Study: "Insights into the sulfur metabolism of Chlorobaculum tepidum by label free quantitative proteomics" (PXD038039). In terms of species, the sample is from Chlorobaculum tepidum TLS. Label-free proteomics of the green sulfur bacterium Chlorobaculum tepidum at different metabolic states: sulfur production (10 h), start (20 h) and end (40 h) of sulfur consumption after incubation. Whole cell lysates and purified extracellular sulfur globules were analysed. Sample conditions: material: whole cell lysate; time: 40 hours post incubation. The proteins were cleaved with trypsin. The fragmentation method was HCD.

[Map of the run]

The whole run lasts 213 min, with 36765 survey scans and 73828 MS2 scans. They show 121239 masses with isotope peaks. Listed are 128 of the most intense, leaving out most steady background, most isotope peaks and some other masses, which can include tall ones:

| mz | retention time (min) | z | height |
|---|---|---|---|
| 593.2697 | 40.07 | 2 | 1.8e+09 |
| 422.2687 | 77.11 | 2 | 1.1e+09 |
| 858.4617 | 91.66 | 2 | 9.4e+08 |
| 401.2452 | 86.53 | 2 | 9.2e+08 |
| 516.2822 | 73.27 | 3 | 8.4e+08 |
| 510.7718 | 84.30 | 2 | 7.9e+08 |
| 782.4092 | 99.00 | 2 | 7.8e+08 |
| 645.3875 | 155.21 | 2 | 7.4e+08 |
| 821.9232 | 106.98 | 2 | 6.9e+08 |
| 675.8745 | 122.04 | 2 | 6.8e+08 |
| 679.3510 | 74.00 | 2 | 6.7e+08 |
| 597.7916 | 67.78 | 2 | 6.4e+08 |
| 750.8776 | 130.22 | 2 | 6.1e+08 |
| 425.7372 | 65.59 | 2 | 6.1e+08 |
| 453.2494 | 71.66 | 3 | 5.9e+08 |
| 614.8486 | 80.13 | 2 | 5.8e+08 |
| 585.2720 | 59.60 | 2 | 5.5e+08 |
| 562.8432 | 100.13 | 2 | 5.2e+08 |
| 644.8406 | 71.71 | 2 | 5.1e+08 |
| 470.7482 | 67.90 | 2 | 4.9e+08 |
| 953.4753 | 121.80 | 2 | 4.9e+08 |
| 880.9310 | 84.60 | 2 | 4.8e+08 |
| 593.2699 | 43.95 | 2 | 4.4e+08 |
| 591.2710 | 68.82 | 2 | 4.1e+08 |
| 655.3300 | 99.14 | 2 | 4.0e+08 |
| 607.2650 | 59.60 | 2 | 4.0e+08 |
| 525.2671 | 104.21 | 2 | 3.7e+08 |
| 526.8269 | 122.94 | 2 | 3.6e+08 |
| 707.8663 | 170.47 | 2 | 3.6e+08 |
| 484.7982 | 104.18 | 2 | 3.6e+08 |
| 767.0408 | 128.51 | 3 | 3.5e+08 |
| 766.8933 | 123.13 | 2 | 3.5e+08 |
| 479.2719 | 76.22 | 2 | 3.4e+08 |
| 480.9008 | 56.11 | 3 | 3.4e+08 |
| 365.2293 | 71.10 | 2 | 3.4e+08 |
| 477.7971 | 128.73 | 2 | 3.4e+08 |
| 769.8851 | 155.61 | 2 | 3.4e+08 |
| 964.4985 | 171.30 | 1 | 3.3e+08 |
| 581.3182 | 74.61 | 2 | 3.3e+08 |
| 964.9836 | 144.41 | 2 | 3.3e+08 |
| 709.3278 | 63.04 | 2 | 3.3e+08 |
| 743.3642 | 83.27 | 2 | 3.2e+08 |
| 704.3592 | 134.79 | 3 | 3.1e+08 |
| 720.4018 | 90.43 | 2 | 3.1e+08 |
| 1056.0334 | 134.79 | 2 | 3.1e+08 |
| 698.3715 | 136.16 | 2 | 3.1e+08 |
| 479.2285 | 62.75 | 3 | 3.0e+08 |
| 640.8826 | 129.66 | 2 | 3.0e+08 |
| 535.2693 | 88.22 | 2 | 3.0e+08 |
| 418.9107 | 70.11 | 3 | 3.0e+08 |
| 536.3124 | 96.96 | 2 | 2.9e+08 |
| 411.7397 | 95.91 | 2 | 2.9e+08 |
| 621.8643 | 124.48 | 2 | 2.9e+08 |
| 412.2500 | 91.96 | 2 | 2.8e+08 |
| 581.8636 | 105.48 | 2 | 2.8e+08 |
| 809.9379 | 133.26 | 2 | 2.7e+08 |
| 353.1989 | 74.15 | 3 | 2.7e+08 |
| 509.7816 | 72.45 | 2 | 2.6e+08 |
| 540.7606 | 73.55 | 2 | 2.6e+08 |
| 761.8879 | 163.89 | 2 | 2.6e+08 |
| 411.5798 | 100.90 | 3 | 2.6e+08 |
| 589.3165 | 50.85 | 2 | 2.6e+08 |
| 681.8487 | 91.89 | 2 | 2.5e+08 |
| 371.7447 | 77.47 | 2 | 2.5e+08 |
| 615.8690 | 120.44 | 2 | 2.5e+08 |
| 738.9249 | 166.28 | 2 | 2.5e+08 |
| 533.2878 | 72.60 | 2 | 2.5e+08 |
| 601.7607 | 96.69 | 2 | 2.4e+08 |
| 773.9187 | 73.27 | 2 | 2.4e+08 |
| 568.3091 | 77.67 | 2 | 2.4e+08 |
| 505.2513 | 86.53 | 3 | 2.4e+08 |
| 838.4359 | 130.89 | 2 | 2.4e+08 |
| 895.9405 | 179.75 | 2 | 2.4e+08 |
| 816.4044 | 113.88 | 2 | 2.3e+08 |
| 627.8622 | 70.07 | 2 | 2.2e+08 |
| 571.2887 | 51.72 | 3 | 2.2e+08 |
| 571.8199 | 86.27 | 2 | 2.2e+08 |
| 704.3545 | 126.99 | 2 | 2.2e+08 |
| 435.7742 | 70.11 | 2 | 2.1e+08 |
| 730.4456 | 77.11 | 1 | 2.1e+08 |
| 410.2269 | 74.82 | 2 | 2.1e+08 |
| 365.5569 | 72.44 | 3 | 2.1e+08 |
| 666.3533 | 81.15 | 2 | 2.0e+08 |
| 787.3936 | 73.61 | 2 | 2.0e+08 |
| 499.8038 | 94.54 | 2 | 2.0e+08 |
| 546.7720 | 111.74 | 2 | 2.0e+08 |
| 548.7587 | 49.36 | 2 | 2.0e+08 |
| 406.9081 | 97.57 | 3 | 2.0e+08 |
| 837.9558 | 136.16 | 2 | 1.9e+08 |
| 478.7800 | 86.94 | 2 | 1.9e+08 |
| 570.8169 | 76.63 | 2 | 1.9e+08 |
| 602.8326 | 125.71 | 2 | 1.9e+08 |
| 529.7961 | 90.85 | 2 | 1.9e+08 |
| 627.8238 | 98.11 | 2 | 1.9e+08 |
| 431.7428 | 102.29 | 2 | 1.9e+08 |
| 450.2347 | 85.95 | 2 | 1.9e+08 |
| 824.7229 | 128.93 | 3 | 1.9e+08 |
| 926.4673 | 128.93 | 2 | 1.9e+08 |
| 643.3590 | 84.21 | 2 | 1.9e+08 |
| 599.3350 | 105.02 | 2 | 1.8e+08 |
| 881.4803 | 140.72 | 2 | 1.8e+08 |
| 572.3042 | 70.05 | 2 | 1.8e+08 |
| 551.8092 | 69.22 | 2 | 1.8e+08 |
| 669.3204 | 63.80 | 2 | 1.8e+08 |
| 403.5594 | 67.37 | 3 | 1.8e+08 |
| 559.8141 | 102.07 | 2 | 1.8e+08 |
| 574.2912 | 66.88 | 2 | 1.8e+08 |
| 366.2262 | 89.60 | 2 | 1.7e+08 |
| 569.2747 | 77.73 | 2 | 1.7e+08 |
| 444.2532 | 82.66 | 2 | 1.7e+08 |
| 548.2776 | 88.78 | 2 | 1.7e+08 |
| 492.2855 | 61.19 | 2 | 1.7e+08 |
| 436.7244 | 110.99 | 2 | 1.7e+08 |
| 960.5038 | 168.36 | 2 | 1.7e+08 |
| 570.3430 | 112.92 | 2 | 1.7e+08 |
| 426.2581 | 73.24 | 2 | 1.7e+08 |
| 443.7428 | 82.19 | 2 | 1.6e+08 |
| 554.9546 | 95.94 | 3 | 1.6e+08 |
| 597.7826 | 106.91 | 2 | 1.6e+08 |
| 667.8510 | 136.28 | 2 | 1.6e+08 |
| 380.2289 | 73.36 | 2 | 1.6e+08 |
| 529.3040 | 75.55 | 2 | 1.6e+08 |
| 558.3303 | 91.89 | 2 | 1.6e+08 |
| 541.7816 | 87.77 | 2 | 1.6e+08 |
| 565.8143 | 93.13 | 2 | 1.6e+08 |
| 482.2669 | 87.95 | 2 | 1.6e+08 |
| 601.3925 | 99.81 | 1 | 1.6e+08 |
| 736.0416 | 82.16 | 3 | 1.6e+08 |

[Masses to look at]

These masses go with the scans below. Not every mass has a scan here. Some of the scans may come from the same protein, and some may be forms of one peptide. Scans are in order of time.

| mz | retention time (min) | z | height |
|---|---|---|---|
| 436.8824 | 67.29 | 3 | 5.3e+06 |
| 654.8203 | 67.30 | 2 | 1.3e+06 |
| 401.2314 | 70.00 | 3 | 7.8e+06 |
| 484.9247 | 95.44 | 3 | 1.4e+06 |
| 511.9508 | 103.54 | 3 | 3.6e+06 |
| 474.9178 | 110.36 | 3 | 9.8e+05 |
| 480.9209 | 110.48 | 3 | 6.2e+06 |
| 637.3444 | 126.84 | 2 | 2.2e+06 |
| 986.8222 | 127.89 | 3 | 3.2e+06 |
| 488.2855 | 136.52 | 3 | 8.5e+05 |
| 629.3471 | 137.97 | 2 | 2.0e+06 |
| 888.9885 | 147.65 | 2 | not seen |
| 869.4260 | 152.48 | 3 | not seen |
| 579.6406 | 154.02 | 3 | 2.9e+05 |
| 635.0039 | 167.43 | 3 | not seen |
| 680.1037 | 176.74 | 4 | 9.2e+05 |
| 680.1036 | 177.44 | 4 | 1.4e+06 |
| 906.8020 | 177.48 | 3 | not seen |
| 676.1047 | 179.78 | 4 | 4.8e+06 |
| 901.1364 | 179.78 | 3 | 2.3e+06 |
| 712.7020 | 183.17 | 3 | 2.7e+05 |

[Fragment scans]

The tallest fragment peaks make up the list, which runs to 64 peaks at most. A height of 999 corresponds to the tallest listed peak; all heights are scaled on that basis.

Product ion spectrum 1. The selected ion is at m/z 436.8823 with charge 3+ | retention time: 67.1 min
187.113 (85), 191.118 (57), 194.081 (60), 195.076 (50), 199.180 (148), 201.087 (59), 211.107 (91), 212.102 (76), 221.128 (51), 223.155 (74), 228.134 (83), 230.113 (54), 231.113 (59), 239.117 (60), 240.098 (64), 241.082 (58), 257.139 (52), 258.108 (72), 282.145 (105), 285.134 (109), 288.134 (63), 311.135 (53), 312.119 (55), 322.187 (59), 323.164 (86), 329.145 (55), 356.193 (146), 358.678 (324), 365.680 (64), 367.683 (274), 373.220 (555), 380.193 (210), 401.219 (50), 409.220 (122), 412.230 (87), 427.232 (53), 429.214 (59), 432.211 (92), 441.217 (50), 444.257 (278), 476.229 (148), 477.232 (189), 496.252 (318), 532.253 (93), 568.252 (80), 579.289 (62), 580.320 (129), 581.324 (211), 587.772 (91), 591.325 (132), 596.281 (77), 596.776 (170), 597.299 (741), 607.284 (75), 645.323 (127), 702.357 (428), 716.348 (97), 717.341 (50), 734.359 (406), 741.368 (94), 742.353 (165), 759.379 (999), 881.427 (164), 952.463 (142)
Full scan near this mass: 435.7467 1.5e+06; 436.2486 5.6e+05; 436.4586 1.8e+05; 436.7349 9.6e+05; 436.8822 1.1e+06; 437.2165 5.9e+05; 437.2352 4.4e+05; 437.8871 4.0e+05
Assignments:
322.19 y2
409.22 y3
496.25 y4
597.30 y5
734.36 y6
367.68 y6++
881.43 y7
441.22 y7++
952.46 y8
228.13 b2
579.29 y5-H2O
716.35 y6-H2O
358.68 y6-H2O++
432.21 y7-H2O++
532.25 y9-H2O++
596.28 y10-H2O++
596.78 y10-NH3++
211.11 b2-NH3
311.14 internal-QEA-H2O
329.15 internal-QEA
Likeliest peptide: VQEAFHTSSFR
Confidence: 0.99

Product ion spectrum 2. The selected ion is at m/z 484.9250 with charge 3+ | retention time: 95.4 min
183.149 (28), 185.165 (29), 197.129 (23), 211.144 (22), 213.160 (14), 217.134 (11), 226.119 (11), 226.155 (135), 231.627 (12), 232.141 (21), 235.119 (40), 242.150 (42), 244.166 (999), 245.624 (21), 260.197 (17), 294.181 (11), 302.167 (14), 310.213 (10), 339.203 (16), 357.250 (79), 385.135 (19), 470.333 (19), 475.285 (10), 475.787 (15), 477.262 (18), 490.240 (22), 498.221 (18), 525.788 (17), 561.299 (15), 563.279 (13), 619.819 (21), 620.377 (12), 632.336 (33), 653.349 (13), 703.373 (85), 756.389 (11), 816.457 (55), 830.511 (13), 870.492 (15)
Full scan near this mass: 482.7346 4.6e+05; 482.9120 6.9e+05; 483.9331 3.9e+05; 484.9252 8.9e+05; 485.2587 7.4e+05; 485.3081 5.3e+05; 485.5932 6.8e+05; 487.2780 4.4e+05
Assignments:
232.14 y2
561.30 y5
632.34 y6
703.37 y7
816.46 y8
477.26 y9++
525.79 y10++
653.35 y13++
217.13 a2
Likeliest peptide: FPASPHLAATVEGR
Confidence: 0.90

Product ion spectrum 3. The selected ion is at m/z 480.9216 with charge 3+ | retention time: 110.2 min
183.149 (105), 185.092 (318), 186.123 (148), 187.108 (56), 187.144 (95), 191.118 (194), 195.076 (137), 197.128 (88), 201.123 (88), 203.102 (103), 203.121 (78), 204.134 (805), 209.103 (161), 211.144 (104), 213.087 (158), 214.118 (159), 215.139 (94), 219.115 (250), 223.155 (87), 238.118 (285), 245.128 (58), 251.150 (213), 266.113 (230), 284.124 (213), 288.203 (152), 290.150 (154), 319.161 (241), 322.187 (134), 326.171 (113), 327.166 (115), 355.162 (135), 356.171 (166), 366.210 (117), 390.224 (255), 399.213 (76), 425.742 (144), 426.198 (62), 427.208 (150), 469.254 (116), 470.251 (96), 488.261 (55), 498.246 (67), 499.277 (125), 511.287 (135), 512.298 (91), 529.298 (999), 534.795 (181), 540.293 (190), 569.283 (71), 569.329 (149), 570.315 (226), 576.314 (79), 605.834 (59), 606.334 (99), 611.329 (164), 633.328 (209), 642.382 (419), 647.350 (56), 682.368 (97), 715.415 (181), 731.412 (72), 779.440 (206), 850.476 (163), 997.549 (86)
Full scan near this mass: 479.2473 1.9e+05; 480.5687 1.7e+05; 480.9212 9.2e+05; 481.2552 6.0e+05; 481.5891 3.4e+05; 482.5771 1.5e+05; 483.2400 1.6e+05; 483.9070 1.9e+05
Assignments:
204.13 y2
319.16 y3
529.30 y5
642.38 y6
779.44 y7
390.22 y7++
850.48 y8
425.74 y8++
997.55 y9
499.28 y9++
534.80 y10++
570.32 y11++
605.83 y12++
186.12 y2-H2O
187.11 y2-NH3
511.29 y5-H2O
647.35 y13-H2O++
213.09 b2-H2O
284.12 b3-H2O
355.16 b4-H2O
426.20 b5-H2O
203.10 a2
183.15 internal-LP-CO
191.12 internal-AF-CO
209.10 internal-AH
211.14 internal-LP
214.12 internal-AAA
219.12 internal-AF
223.16 internal-HL-CO
251.15 internal-HL
290.15 internal-AAF
322.19 internal-AHL
326.17 internal-PLD
356.17 internal-FAH
427.21 internal-AFAH
469.25 internal-FAHL
Likeliest peptide: ETAAAFAHLPLDGK
Confidence: 0.99

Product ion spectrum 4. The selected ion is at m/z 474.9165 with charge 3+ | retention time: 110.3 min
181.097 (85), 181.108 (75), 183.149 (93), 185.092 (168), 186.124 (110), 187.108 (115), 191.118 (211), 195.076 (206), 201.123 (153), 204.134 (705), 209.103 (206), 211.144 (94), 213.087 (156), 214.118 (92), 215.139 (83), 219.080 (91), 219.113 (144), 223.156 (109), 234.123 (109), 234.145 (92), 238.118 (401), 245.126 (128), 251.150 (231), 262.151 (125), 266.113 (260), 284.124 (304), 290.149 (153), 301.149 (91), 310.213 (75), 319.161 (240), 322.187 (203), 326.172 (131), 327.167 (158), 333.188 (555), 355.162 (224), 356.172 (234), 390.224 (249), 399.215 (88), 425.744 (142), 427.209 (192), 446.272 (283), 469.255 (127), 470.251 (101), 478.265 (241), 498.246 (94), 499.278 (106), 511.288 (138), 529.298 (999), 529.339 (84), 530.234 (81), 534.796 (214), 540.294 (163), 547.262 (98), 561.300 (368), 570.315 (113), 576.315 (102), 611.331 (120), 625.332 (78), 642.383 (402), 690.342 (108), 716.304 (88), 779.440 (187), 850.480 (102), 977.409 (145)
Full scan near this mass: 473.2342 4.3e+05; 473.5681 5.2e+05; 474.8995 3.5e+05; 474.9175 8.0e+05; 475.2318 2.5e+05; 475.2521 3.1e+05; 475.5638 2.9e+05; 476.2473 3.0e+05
Relative to scan 3, this peptide measures about 18.02 Da lighter. Shared peaks include scan 3's y6, y7, y7++, y8, y8++, y9++, y10++ and y11++.
Assignments:
204.13 y2
319.16 y3
529.30 y5
642.38 y6
779.44 y7
390.22 y7++
850.48 y8
425.74 y8++
499.28 y9++
534.80 y10++
570.32 y11++
213.09 b2
284.12 b3
355.16 b4
186.12 y2-H2O
187.11 y2-NH3
301.15 y3-H2O
511.29 y5-H2O
195.08 b2-H2O
266.11 b3-H2O
185.09 a2
327.17 a4
181.11 internal-AH-CO
183.15 internal-LP-CO
191.12 internal-AF-CO
209.10 internal-AH
211.14 internal-LP
214.12 internal-AAA
219.11 internal-AF
223.16 internal-HL-CO
251.15 internal-HL
290.15 internal-AAF
322.19 internal-AHL
326.17 internal-PLD
356.17 internal-FAH
427.21 internal-AFAH
469.26 internal-FAHL
Likeliest peptide: [Glu->pyro-Glu]-ETAAAFAHLPLDGK
Confidence: 0.75

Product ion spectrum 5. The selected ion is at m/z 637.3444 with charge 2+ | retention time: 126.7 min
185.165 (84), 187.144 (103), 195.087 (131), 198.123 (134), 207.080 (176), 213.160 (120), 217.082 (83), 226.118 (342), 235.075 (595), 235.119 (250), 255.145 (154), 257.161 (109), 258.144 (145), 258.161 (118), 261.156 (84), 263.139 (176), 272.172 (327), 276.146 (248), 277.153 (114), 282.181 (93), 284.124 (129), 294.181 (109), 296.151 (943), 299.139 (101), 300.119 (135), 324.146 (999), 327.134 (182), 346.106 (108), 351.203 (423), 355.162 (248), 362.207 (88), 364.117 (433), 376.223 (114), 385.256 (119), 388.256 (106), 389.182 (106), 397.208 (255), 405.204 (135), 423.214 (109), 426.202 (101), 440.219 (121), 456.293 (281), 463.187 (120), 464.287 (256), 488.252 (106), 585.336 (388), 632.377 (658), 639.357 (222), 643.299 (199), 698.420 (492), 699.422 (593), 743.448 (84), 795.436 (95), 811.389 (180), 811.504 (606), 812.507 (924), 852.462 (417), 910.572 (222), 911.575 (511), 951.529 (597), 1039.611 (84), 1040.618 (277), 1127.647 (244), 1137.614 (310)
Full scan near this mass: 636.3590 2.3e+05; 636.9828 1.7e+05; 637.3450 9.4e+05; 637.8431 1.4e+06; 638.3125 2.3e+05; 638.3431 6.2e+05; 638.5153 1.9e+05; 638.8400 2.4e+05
Assignments:
272.17 y2
385.26 y3
456.29 y4
585.34 y5
698.42 y6
811.50 y7
910.57 y8
1039.61 y9
235.08 b2
364.12 b3
463.19 b4
255.15 y2-NH3
300.12 b3-CH4SO
346.11 b3-H2O
207.08 a2
282.18 internal-ALP
Likeliest peptide: M[Oxidation]SEVLLEALPR
Confidence: 0.99
Another precursor seems to contribute: HWVGYPAIGFK [z=2] - y2 294.18, b2 324.15, y3 351.20, b3 423.21, y4 464.29, y6 632.38, b5 643.30, y7 795.44, b7 811.39, y8 852.46, y9 951.53, y10 1137.61

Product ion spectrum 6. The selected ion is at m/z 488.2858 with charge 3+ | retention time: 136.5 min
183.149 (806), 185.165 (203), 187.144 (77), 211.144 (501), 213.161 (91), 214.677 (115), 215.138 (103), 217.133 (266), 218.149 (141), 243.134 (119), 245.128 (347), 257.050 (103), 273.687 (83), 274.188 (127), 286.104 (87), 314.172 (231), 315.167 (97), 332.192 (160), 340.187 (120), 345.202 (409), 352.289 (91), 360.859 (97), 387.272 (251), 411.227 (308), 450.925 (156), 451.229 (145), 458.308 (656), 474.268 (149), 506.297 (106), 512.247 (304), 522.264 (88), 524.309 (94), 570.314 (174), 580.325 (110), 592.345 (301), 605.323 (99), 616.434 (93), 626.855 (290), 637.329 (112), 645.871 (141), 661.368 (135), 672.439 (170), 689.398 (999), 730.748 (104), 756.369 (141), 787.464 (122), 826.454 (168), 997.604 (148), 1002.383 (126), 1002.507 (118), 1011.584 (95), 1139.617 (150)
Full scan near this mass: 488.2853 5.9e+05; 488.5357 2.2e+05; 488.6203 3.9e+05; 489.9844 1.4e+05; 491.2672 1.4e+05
Assignments:
218.15 y2
332.19 y3
592.35 y5
689.40 y6
345.20 y6++
826.45 y7
1139.62 y10
570.31 y10++
626.86 y11++
211.14 b2
524.31 b5
315.17 y3-NH3
506.30 b5-H2O
183.15 a2
215.14 internal-IE-CO
217.13 internal-PF-CO
243.13 internal-IE
245.13 internal-PF
314.17 internal-IEA
340.19 internal-PIE
451.23 internal-EALH
661.37 internal-PIEALH
Likeliest peptide: LPIEALHPFINAK
Confidence: 0.99
Another precursor seems to contribute: VINM[Oxidation]HTIKPIDTLAIVR [z=4] - b2 213.16, y2 274.19, y3 387.27, y4 458.31, y6 672.44, y7 787.46, y9 997.60

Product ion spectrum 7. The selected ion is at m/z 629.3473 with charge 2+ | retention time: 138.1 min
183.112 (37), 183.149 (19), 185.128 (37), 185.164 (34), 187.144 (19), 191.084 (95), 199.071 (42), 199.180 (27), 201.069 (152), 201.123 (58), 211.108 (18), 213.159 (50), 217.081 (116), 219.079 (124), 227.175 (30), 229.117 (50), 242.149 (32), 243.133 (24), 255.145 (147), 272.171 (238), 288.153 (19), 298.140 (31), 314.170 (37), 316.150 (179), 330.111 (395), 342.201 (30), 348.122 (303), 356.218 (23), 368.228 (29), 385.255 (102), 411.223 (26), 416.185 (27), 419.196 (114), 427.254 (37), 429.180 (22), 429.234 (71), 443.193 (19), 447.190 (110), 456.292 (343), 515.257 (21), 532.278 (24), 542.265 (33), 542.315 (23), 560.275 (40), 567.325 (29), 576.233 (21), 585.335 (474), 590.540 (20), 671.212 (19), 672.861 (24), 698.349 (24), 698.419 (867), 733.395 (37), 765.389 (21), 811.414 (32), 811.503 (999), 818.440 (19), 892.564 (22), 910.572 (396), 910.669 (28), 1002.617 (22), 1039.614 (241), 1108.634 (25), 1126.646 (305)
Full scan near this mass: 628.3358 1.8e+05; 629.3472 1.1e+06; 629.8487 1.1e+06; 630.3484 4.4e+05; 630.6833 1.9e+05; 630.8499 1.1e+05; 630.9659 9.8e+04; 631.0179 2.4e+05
Against scan 5, this peptide measures about 15.99 Da lighter. Recurring here: scan 5's y2, y3, y4, y5, y6, y7, y8 and y9. Shifted by that mass: that scan's b2 to 219.08, b3 to 348.12, b4 to 447.19.
Assignments:
272.17 y2
385.26 y3
456.29 y4
585.34 y5
698.42 y6
811.50 y7
910.57 y8
1039.61 y9
1126.65 y10
219.08 b2
348.12 b3
447.19 b4
560.28 b5
255.15 y2-NH3
368.23 y3-NH3
567.33 y5-H2O
892.56 y8-H2O
1108.63 y10-H2O
201.07 b2-H2O
330.11 b3-H2O
429.18 b4-H2O
542.27 b5-H2O
191.08 a2
419.20 a4
532.28 a5
185.13 internal-AL
185.16 internal-VL-CO
199.07 internal-SE-H2O
199.18 internal-LL-CO
201.12 internal-EV-CO
211.11 internal-EV-H2O
213.16 internal-VL
217.08 internal-SE
227.18 internal-LL
229.12 internal-EV
243.13 internal-LE
298.14 internal-SEV-H2O
314.17 internal-LEA
316.15 internal-SEV
342.20 internal-EVL
356.22 internal-LLE
411.22 internal-EALP
427.25 internal-LLEA
429.23 internal-SEVL
Likeliest peptide: MSEVLLEALPR
Confidence: 0.99

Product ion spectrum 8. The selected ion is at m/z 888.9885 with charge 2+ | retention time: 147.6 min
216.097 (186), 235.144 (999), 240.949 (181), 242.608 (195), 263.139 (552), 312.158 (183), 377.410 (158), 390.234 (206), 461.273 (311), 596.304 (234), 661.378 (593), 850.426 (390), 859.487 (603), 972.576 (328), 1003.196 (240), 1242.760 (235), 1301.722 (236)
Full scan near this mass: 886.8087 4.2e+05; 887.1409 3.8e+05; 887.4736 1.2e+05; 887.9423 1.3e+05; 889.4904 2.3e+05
Assignments:
390.23 y4
461.27 y5
859.49 y9
972.58 y10
1301.72 y13
263.14 b2
235.14 a2
216.10 internal-NT
Likeliest peptide: VYVNTDLIGVEIAGSVK
Confidence: 0.90

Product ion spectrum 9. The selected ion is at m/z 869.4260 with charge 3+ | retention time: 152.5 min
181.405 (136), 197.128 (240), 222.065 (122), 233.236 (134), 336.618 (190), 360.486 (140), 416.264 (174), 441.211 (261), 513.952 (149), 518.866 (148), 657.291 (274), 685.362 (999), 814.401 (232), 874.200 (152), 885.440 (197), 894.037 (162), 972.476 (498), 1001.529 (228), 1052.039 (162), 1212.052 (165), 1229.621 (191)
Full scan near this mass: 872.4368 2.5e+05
Assignments:
416.26 y3
685.36 y6
814.40 y7
885.44 y8
972.48 y9
1229.62 y12
197.13 internal-PV
Likeliest peptide: YGFGEAPVIDLNTSGLSAEPGDLQR
Confidence: 0.90

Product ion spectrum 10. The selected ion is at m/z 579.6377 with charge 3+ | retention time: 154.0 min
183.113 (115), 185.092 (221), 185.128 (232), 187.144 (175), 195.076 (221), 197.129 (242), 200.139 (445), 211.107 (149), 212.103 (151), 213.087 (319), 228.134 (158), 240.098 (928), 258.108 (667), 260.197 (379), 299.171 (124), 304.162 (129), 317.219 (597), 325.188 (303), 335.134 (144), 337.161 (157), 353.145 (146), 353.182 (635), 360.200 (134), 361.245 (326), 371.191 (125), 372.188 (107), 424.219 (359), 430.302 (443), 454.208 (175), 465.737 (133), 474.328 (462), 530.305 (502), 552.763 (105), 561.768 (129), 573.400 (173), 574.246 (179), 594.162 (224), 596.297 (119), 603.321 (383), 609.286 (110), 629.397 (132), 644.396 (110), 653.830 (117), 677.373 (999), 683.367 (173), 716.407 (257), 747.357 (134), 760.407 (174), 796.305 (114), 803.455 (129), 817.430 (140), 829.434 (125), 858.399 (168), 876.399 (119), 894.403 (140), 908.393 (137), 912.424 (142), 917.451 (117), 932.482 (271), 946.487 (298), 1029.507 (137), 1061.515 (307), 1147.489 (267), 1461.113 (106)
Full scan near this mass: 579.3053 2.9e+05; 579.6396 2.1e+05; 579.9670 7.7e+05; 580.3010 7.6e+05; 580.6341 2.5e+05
Assignments: nothing assigned
Likeliest peptide: unassigned

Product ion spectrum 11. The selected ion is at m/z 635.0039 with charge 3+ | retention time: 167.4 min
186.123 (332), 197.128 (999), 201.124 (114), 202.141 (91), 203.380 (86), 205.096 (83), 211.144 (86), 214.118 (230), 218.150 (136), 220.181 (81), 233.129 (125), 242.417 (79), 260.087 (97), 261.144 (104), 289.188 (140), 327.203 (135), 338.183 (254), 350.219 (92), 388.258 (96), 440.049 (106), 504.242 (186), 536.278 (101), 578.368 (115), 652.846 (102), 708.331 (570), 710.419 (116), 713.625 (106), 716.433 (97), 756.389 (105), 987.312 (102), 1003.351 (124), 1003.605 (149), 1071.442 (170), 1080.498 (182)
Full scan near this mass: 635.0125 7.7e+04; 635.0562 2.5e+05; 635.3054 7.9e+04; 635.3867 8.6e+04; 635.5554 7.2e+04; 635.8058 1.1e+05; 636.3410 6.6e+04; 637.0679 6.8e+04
Assignments:
218.15 y2
504.24 y5
708.33 y7
1080.50 y11
214.12 b2
327.20 b3
710.42 b8
201.12 y2-NH3
186.12 a2
260.09 internal-SDG
Likeliest peptide: NVIAIAAGISDGLGFGDNAK
Confidence: 0.90

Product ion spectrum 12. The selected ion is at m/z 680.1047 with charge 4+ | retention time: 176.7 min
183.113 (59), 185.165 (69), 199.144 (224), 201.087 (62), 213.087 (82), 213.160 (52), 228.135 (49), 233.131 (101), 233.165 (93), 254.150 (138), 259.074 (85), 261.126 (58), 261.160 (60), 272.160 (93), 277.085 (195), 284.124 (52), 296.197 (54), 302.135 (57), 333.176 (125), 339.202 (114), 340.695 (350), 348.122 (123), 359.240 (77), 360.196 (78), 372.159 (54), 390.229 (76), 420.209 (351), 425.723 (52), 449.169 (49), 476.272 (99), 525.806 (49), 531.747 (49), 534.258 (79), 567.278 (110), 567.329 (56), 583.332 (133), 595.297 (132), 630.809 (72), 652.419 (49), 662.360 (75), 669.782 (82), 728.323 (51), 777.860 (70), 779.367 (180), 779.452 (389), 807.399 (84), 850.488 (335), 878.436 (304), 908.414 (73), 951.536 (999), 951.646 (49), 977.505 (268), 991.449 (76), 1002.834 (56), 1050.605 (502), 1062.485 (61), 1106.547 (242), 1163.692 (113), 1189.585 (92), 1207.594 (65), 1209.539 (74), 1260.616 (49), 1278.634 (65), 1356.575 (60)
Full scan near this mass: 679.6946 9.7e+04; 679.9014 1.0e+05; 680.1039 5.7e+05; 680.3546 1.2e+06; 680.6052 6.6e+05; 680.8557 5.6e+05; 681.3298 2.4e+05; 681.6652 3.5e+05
Assignments:
359.24 y3
583.33 y5
340.70 y6++
779.45 y7
390.23 y7++
850.49 y8
951.54 y9
476.27 y9++
1050.61 y10
525.81 y10++
1163.69 y11
199.14 b2
807.40 b7
878.44 b8
977.51 b9
1106.55 b10
1207.59 b11
1278.63 b12
777.86 b14++
1189.59 b11-H2O
595.30 b11-H2O++
1260.62 b12-H2O
630.81 b12-H2O++
185.17 internal-IV-CO
201.09 internal-AE
213.16 internal-IV
228.14 internal-NL
233.13 internal-M[Oxidation]I-CO
254.15 internal-VTA-H2O
259.07 internal-EM[Oxidation]-H2O
261.13 internal-M[Oxidation]I
272.16 internal-VTA
277.09 internal-EM[Oxidation]
284.12 internal-ETA-H2O
302.14 internal-ETA
348.12 internal-AEM[Oxidation]
360.20 internal-M[Oxidation]IV
449.17 internal-TAEM[Oxidation]
Likeliest peptide: VVENLHDAVETAEM[Oxidation]IVTAVPSHALR
Confidence: 0.99

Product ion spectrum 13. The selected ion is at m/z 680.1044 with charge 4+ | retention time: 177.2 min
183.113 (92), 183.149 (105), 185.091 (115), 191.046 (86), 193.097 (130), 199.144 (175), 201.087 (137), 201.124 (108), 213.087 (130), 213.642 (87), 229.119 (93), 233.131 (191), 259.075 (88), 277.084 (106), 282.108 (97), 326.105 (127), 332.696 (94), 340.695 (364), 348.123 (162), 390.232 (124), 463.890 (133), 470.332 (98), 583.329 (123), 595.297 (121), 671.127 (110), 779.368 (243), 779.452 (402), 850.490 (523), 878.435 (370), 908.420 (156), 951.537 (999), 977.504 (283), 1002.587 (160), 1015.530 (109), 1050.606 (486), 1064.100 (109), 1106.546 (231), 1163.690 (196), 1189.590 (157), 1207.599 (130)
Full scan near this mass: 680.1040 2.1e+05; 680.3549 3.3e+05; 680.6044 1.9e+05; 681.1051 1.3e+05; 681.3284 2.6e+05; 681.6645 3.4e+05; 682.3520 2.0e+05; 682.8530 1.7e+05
Same precursor as scan 12. Shared peaks include scan 12's y5, y6++, y7, y7++, y8, y9, y10 and y11.
Assignments:
583.33 y5
340.70 y6++
779.45 y7
390.23 y7++
850.49 y8
951.54 y9
1050.61 y10
1163.69 y11
199.14 b2
878.44 b8
977.50 b9
1106.55 b10
1207.60 b11
1189.59 b11-H2O
595.30 b11-H2O++
183.11 internal-VT-H2O
185.09 internal-PS
201.09 internal-AE
201.12 internal-VT
229.12 internal-VE
259.08 internal-EM[Oxidation]-H2O
277.08 internal-EM[Oxidation]
348.12 internal-AEM[Oxidation]
Likeliest peptide: VVENLHDAVETAEM[Oxidation]IVTAVPSHALR
Confidence: 0.99

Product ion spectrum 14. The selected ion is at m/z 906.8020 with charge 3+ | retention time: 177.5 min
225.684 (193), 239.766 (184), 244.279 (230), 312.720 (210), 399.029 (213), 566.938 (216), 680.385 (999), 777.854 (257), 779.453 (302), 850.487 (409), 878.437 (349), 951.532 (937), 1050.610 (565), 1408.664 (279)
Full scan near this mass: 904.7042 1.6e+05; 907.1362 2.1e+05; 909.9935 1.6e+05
Assignments:
680.39 y6
779.45 y7
850.49 y8
951.53 y9
1050.61 y10
878.44 b8
777.85 b14++
Likeliest peptide: VVENLHDAVETAEM[Oxidation]IVTAVPSHALR at M+1
Confidence: 0.90

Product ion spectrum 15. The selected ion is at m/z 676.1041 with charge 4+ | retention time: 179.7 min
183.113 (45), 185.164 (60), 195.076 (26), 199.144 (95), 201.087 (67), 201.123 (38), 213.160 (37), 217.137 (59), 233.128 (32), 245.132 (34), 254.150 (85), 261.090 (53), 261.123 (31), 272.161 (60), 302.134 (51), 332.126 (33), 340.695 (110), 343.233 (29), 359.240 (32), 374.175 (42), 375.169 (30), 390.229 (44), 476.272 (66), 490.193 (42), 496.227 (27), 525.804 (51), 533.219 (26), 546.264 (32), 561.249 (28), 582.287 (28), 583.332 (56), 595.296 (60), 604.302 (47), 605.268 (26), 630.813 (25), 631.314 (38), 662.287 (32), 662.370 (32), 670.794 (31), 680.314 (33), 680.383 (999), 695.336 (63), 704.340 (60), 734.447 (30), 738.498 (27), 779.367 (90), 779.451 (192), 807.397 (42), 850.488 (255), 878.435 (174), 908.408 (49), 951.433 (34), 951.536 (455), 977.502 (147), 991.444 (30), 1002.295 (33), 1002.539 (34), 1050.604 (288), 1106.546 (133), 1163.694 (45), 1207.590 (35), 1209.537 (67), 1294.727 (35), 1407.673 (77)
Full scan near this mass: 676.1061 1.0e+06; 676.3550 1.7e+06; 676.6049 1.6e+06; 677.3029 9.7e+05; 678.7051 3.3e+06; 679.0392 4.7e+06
Compared with scan 13, this peptide measures about 16.00 Da lighter. Shared peaks include that scan's y5, y6++, y7, y7++, y8, y9, y10 and y11.
Assignments:
359.24 y3
583.33 y5
680.38 y6
340.70 y6++
779.45 y7
390.23 y7++
850.49 y8
951.54 y9
476.27 y9++
1050.60 y10
525.80 y10++
1163.69 y11
1294.73 y12
199.14 b2
807.40 b7
878.44 b8
977.50 b9
1106.55 b10
1207.59 b11
604.30 b11++
1407.67 b13
704.34 b13++
662.37 y6-H2O
595.30 b11-H2O++
630.81 b12-H2O++
695.34 b13-H2O++
183.11 internal-VT-H2O
185.16 internal-IV-CO
201.09 internal-AE
201.12 internal-VT
213.16 internal-IV
217.14 internal-MI-CO
245.13 internal-MI
254.15 internal-VTA-H2O
261.09 internal-EM
272.16 internal-VTA
302.13 internal-ETA
332.13 internal-AEM
374.18 internal-EMI
631.31 b12-H2O++ 13C
Likeliest peptide: VVENLHDAVETAEMIVTAVPSHALR
Confidence: 0.99

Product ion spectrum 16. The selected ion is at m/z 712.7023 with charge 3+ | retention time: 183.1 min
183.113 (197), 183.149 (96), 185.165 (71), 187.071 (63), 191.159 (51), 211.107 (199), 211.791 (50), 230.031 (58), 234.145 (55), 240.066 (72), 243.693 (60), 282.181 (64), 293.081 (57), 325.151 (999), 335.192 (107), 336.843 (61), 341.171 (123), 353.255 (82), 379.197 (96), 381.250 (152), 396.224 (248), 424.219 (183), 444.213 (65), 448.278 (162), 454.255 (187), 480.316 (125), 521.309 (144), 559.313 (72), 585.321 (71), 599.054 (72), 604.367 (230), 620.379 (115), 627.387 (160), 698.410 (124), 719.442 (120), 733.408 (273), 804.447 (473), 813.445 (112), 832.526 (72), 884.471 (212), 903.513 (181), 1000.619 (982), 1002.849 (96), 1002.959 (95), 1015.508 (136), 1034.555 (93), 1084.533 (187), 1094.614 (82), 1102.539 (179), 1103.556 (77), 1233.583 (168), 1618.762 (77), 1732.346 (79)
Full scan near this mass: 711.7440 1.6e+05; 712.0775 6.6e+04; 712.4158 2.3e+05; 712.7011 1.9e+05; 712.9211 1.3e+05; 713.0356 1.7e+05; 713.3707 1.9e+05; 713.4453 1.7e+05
Assignments:
234.15 y2
335.19 y3
448.28 y4
604.37 y6
733.41 y7
804.45 y8
903.51 y9
1034.56 y10
585.32 b5
698.41 b6
884.47 b8
1015.51 b9
1102.54 b10
1233.58 b11
1084.53 b10-H2O
Likeliest peptide: KLDEVIGEMSMVAEGVLTSK
Confidence: 0.99

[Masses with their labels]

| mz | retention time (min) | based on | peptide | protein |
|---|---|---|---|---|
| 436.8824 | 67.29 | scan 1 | VQEAFHTSSFR | gpsA |
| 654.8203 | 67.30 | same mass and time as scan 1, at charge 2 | VQEAFHTSSFR | gpsA |
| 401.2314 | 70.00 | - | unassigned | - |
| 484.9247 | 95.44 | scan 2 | FPASPHLAATVEGR | bioD |
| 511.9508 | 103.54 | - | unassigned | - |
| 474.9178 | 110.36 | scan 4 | [Glu->pyro-Glu]-ETAAAFAHLPLDGK (uncertain) | gpsA, if the peptide is right |
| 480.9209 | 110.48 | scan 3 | ETAAAFAHLPLDGK | gpsA |
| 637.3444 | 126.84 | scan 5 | M[Oxidation]SEVLLEALPR | gpsA |
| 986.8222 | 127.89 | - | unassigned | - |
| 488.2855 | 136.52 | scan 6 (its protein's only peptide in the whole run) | LPIEALHPFINAK | Esterase/lipase, putative (Q8KAR8) (rests on one peptide) |
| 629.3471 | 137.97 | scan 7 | MSEVLLEALPR | gpsA |
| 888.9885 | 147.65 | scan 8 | VYVNTDLIGVEIAGSVK | gpsA |
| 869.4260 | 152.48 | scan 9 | YGFGEAPVIDLNTSGLSAEPGDLQR | bioD |
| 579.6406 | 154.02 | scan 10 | unassigned | - |
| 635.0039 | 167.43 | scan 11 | NVIAIAAGISDGLGFGDNAK | gpsA |
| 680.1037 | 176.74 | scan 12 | VVENLHDAVETAEM[Oxidation]IVTAVPSHALR | gpsA |
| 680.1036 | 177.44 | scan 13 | VVENLHDAVETAEM[Oxidation]IVTAVPSHALR | gpsA |
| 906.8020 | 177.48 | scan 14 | VVENLHDAVETAEM[Oxidation]IVTAVPSHALR at M+1 | gpsA |
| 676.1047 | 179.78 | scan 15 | VVENLHDAVETAEMIVTAVPSHALR | gpsA |
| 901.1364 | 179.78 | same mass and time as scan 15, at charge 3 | VVENLHDAVETAEMIVTAVPSHALR | gpsA |
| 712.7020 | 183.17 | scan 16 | KLDEVIGEMSMVAEGVLTSK | gpsA |

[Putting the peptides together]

- Scans 1, 3, 5, 7, 8, 11, 12, 13, 14, 15 and 16: 7 peptides of Glycerol-3-phosphate dehydrogenase [NAD(P)+] (gpsA, Q8KG76). These scans cover residues 60-98, 115-125, 164-211 and 268-287 of its 333 residues. Scan 4 may belong here too.
- Scans 2 and 9: 2 peptides of ATP-dependent dethiobiotin synthetase BioD (bioD, Q8KGC0). These scans cover residues 87-100 and 208-232 of its 239 residues.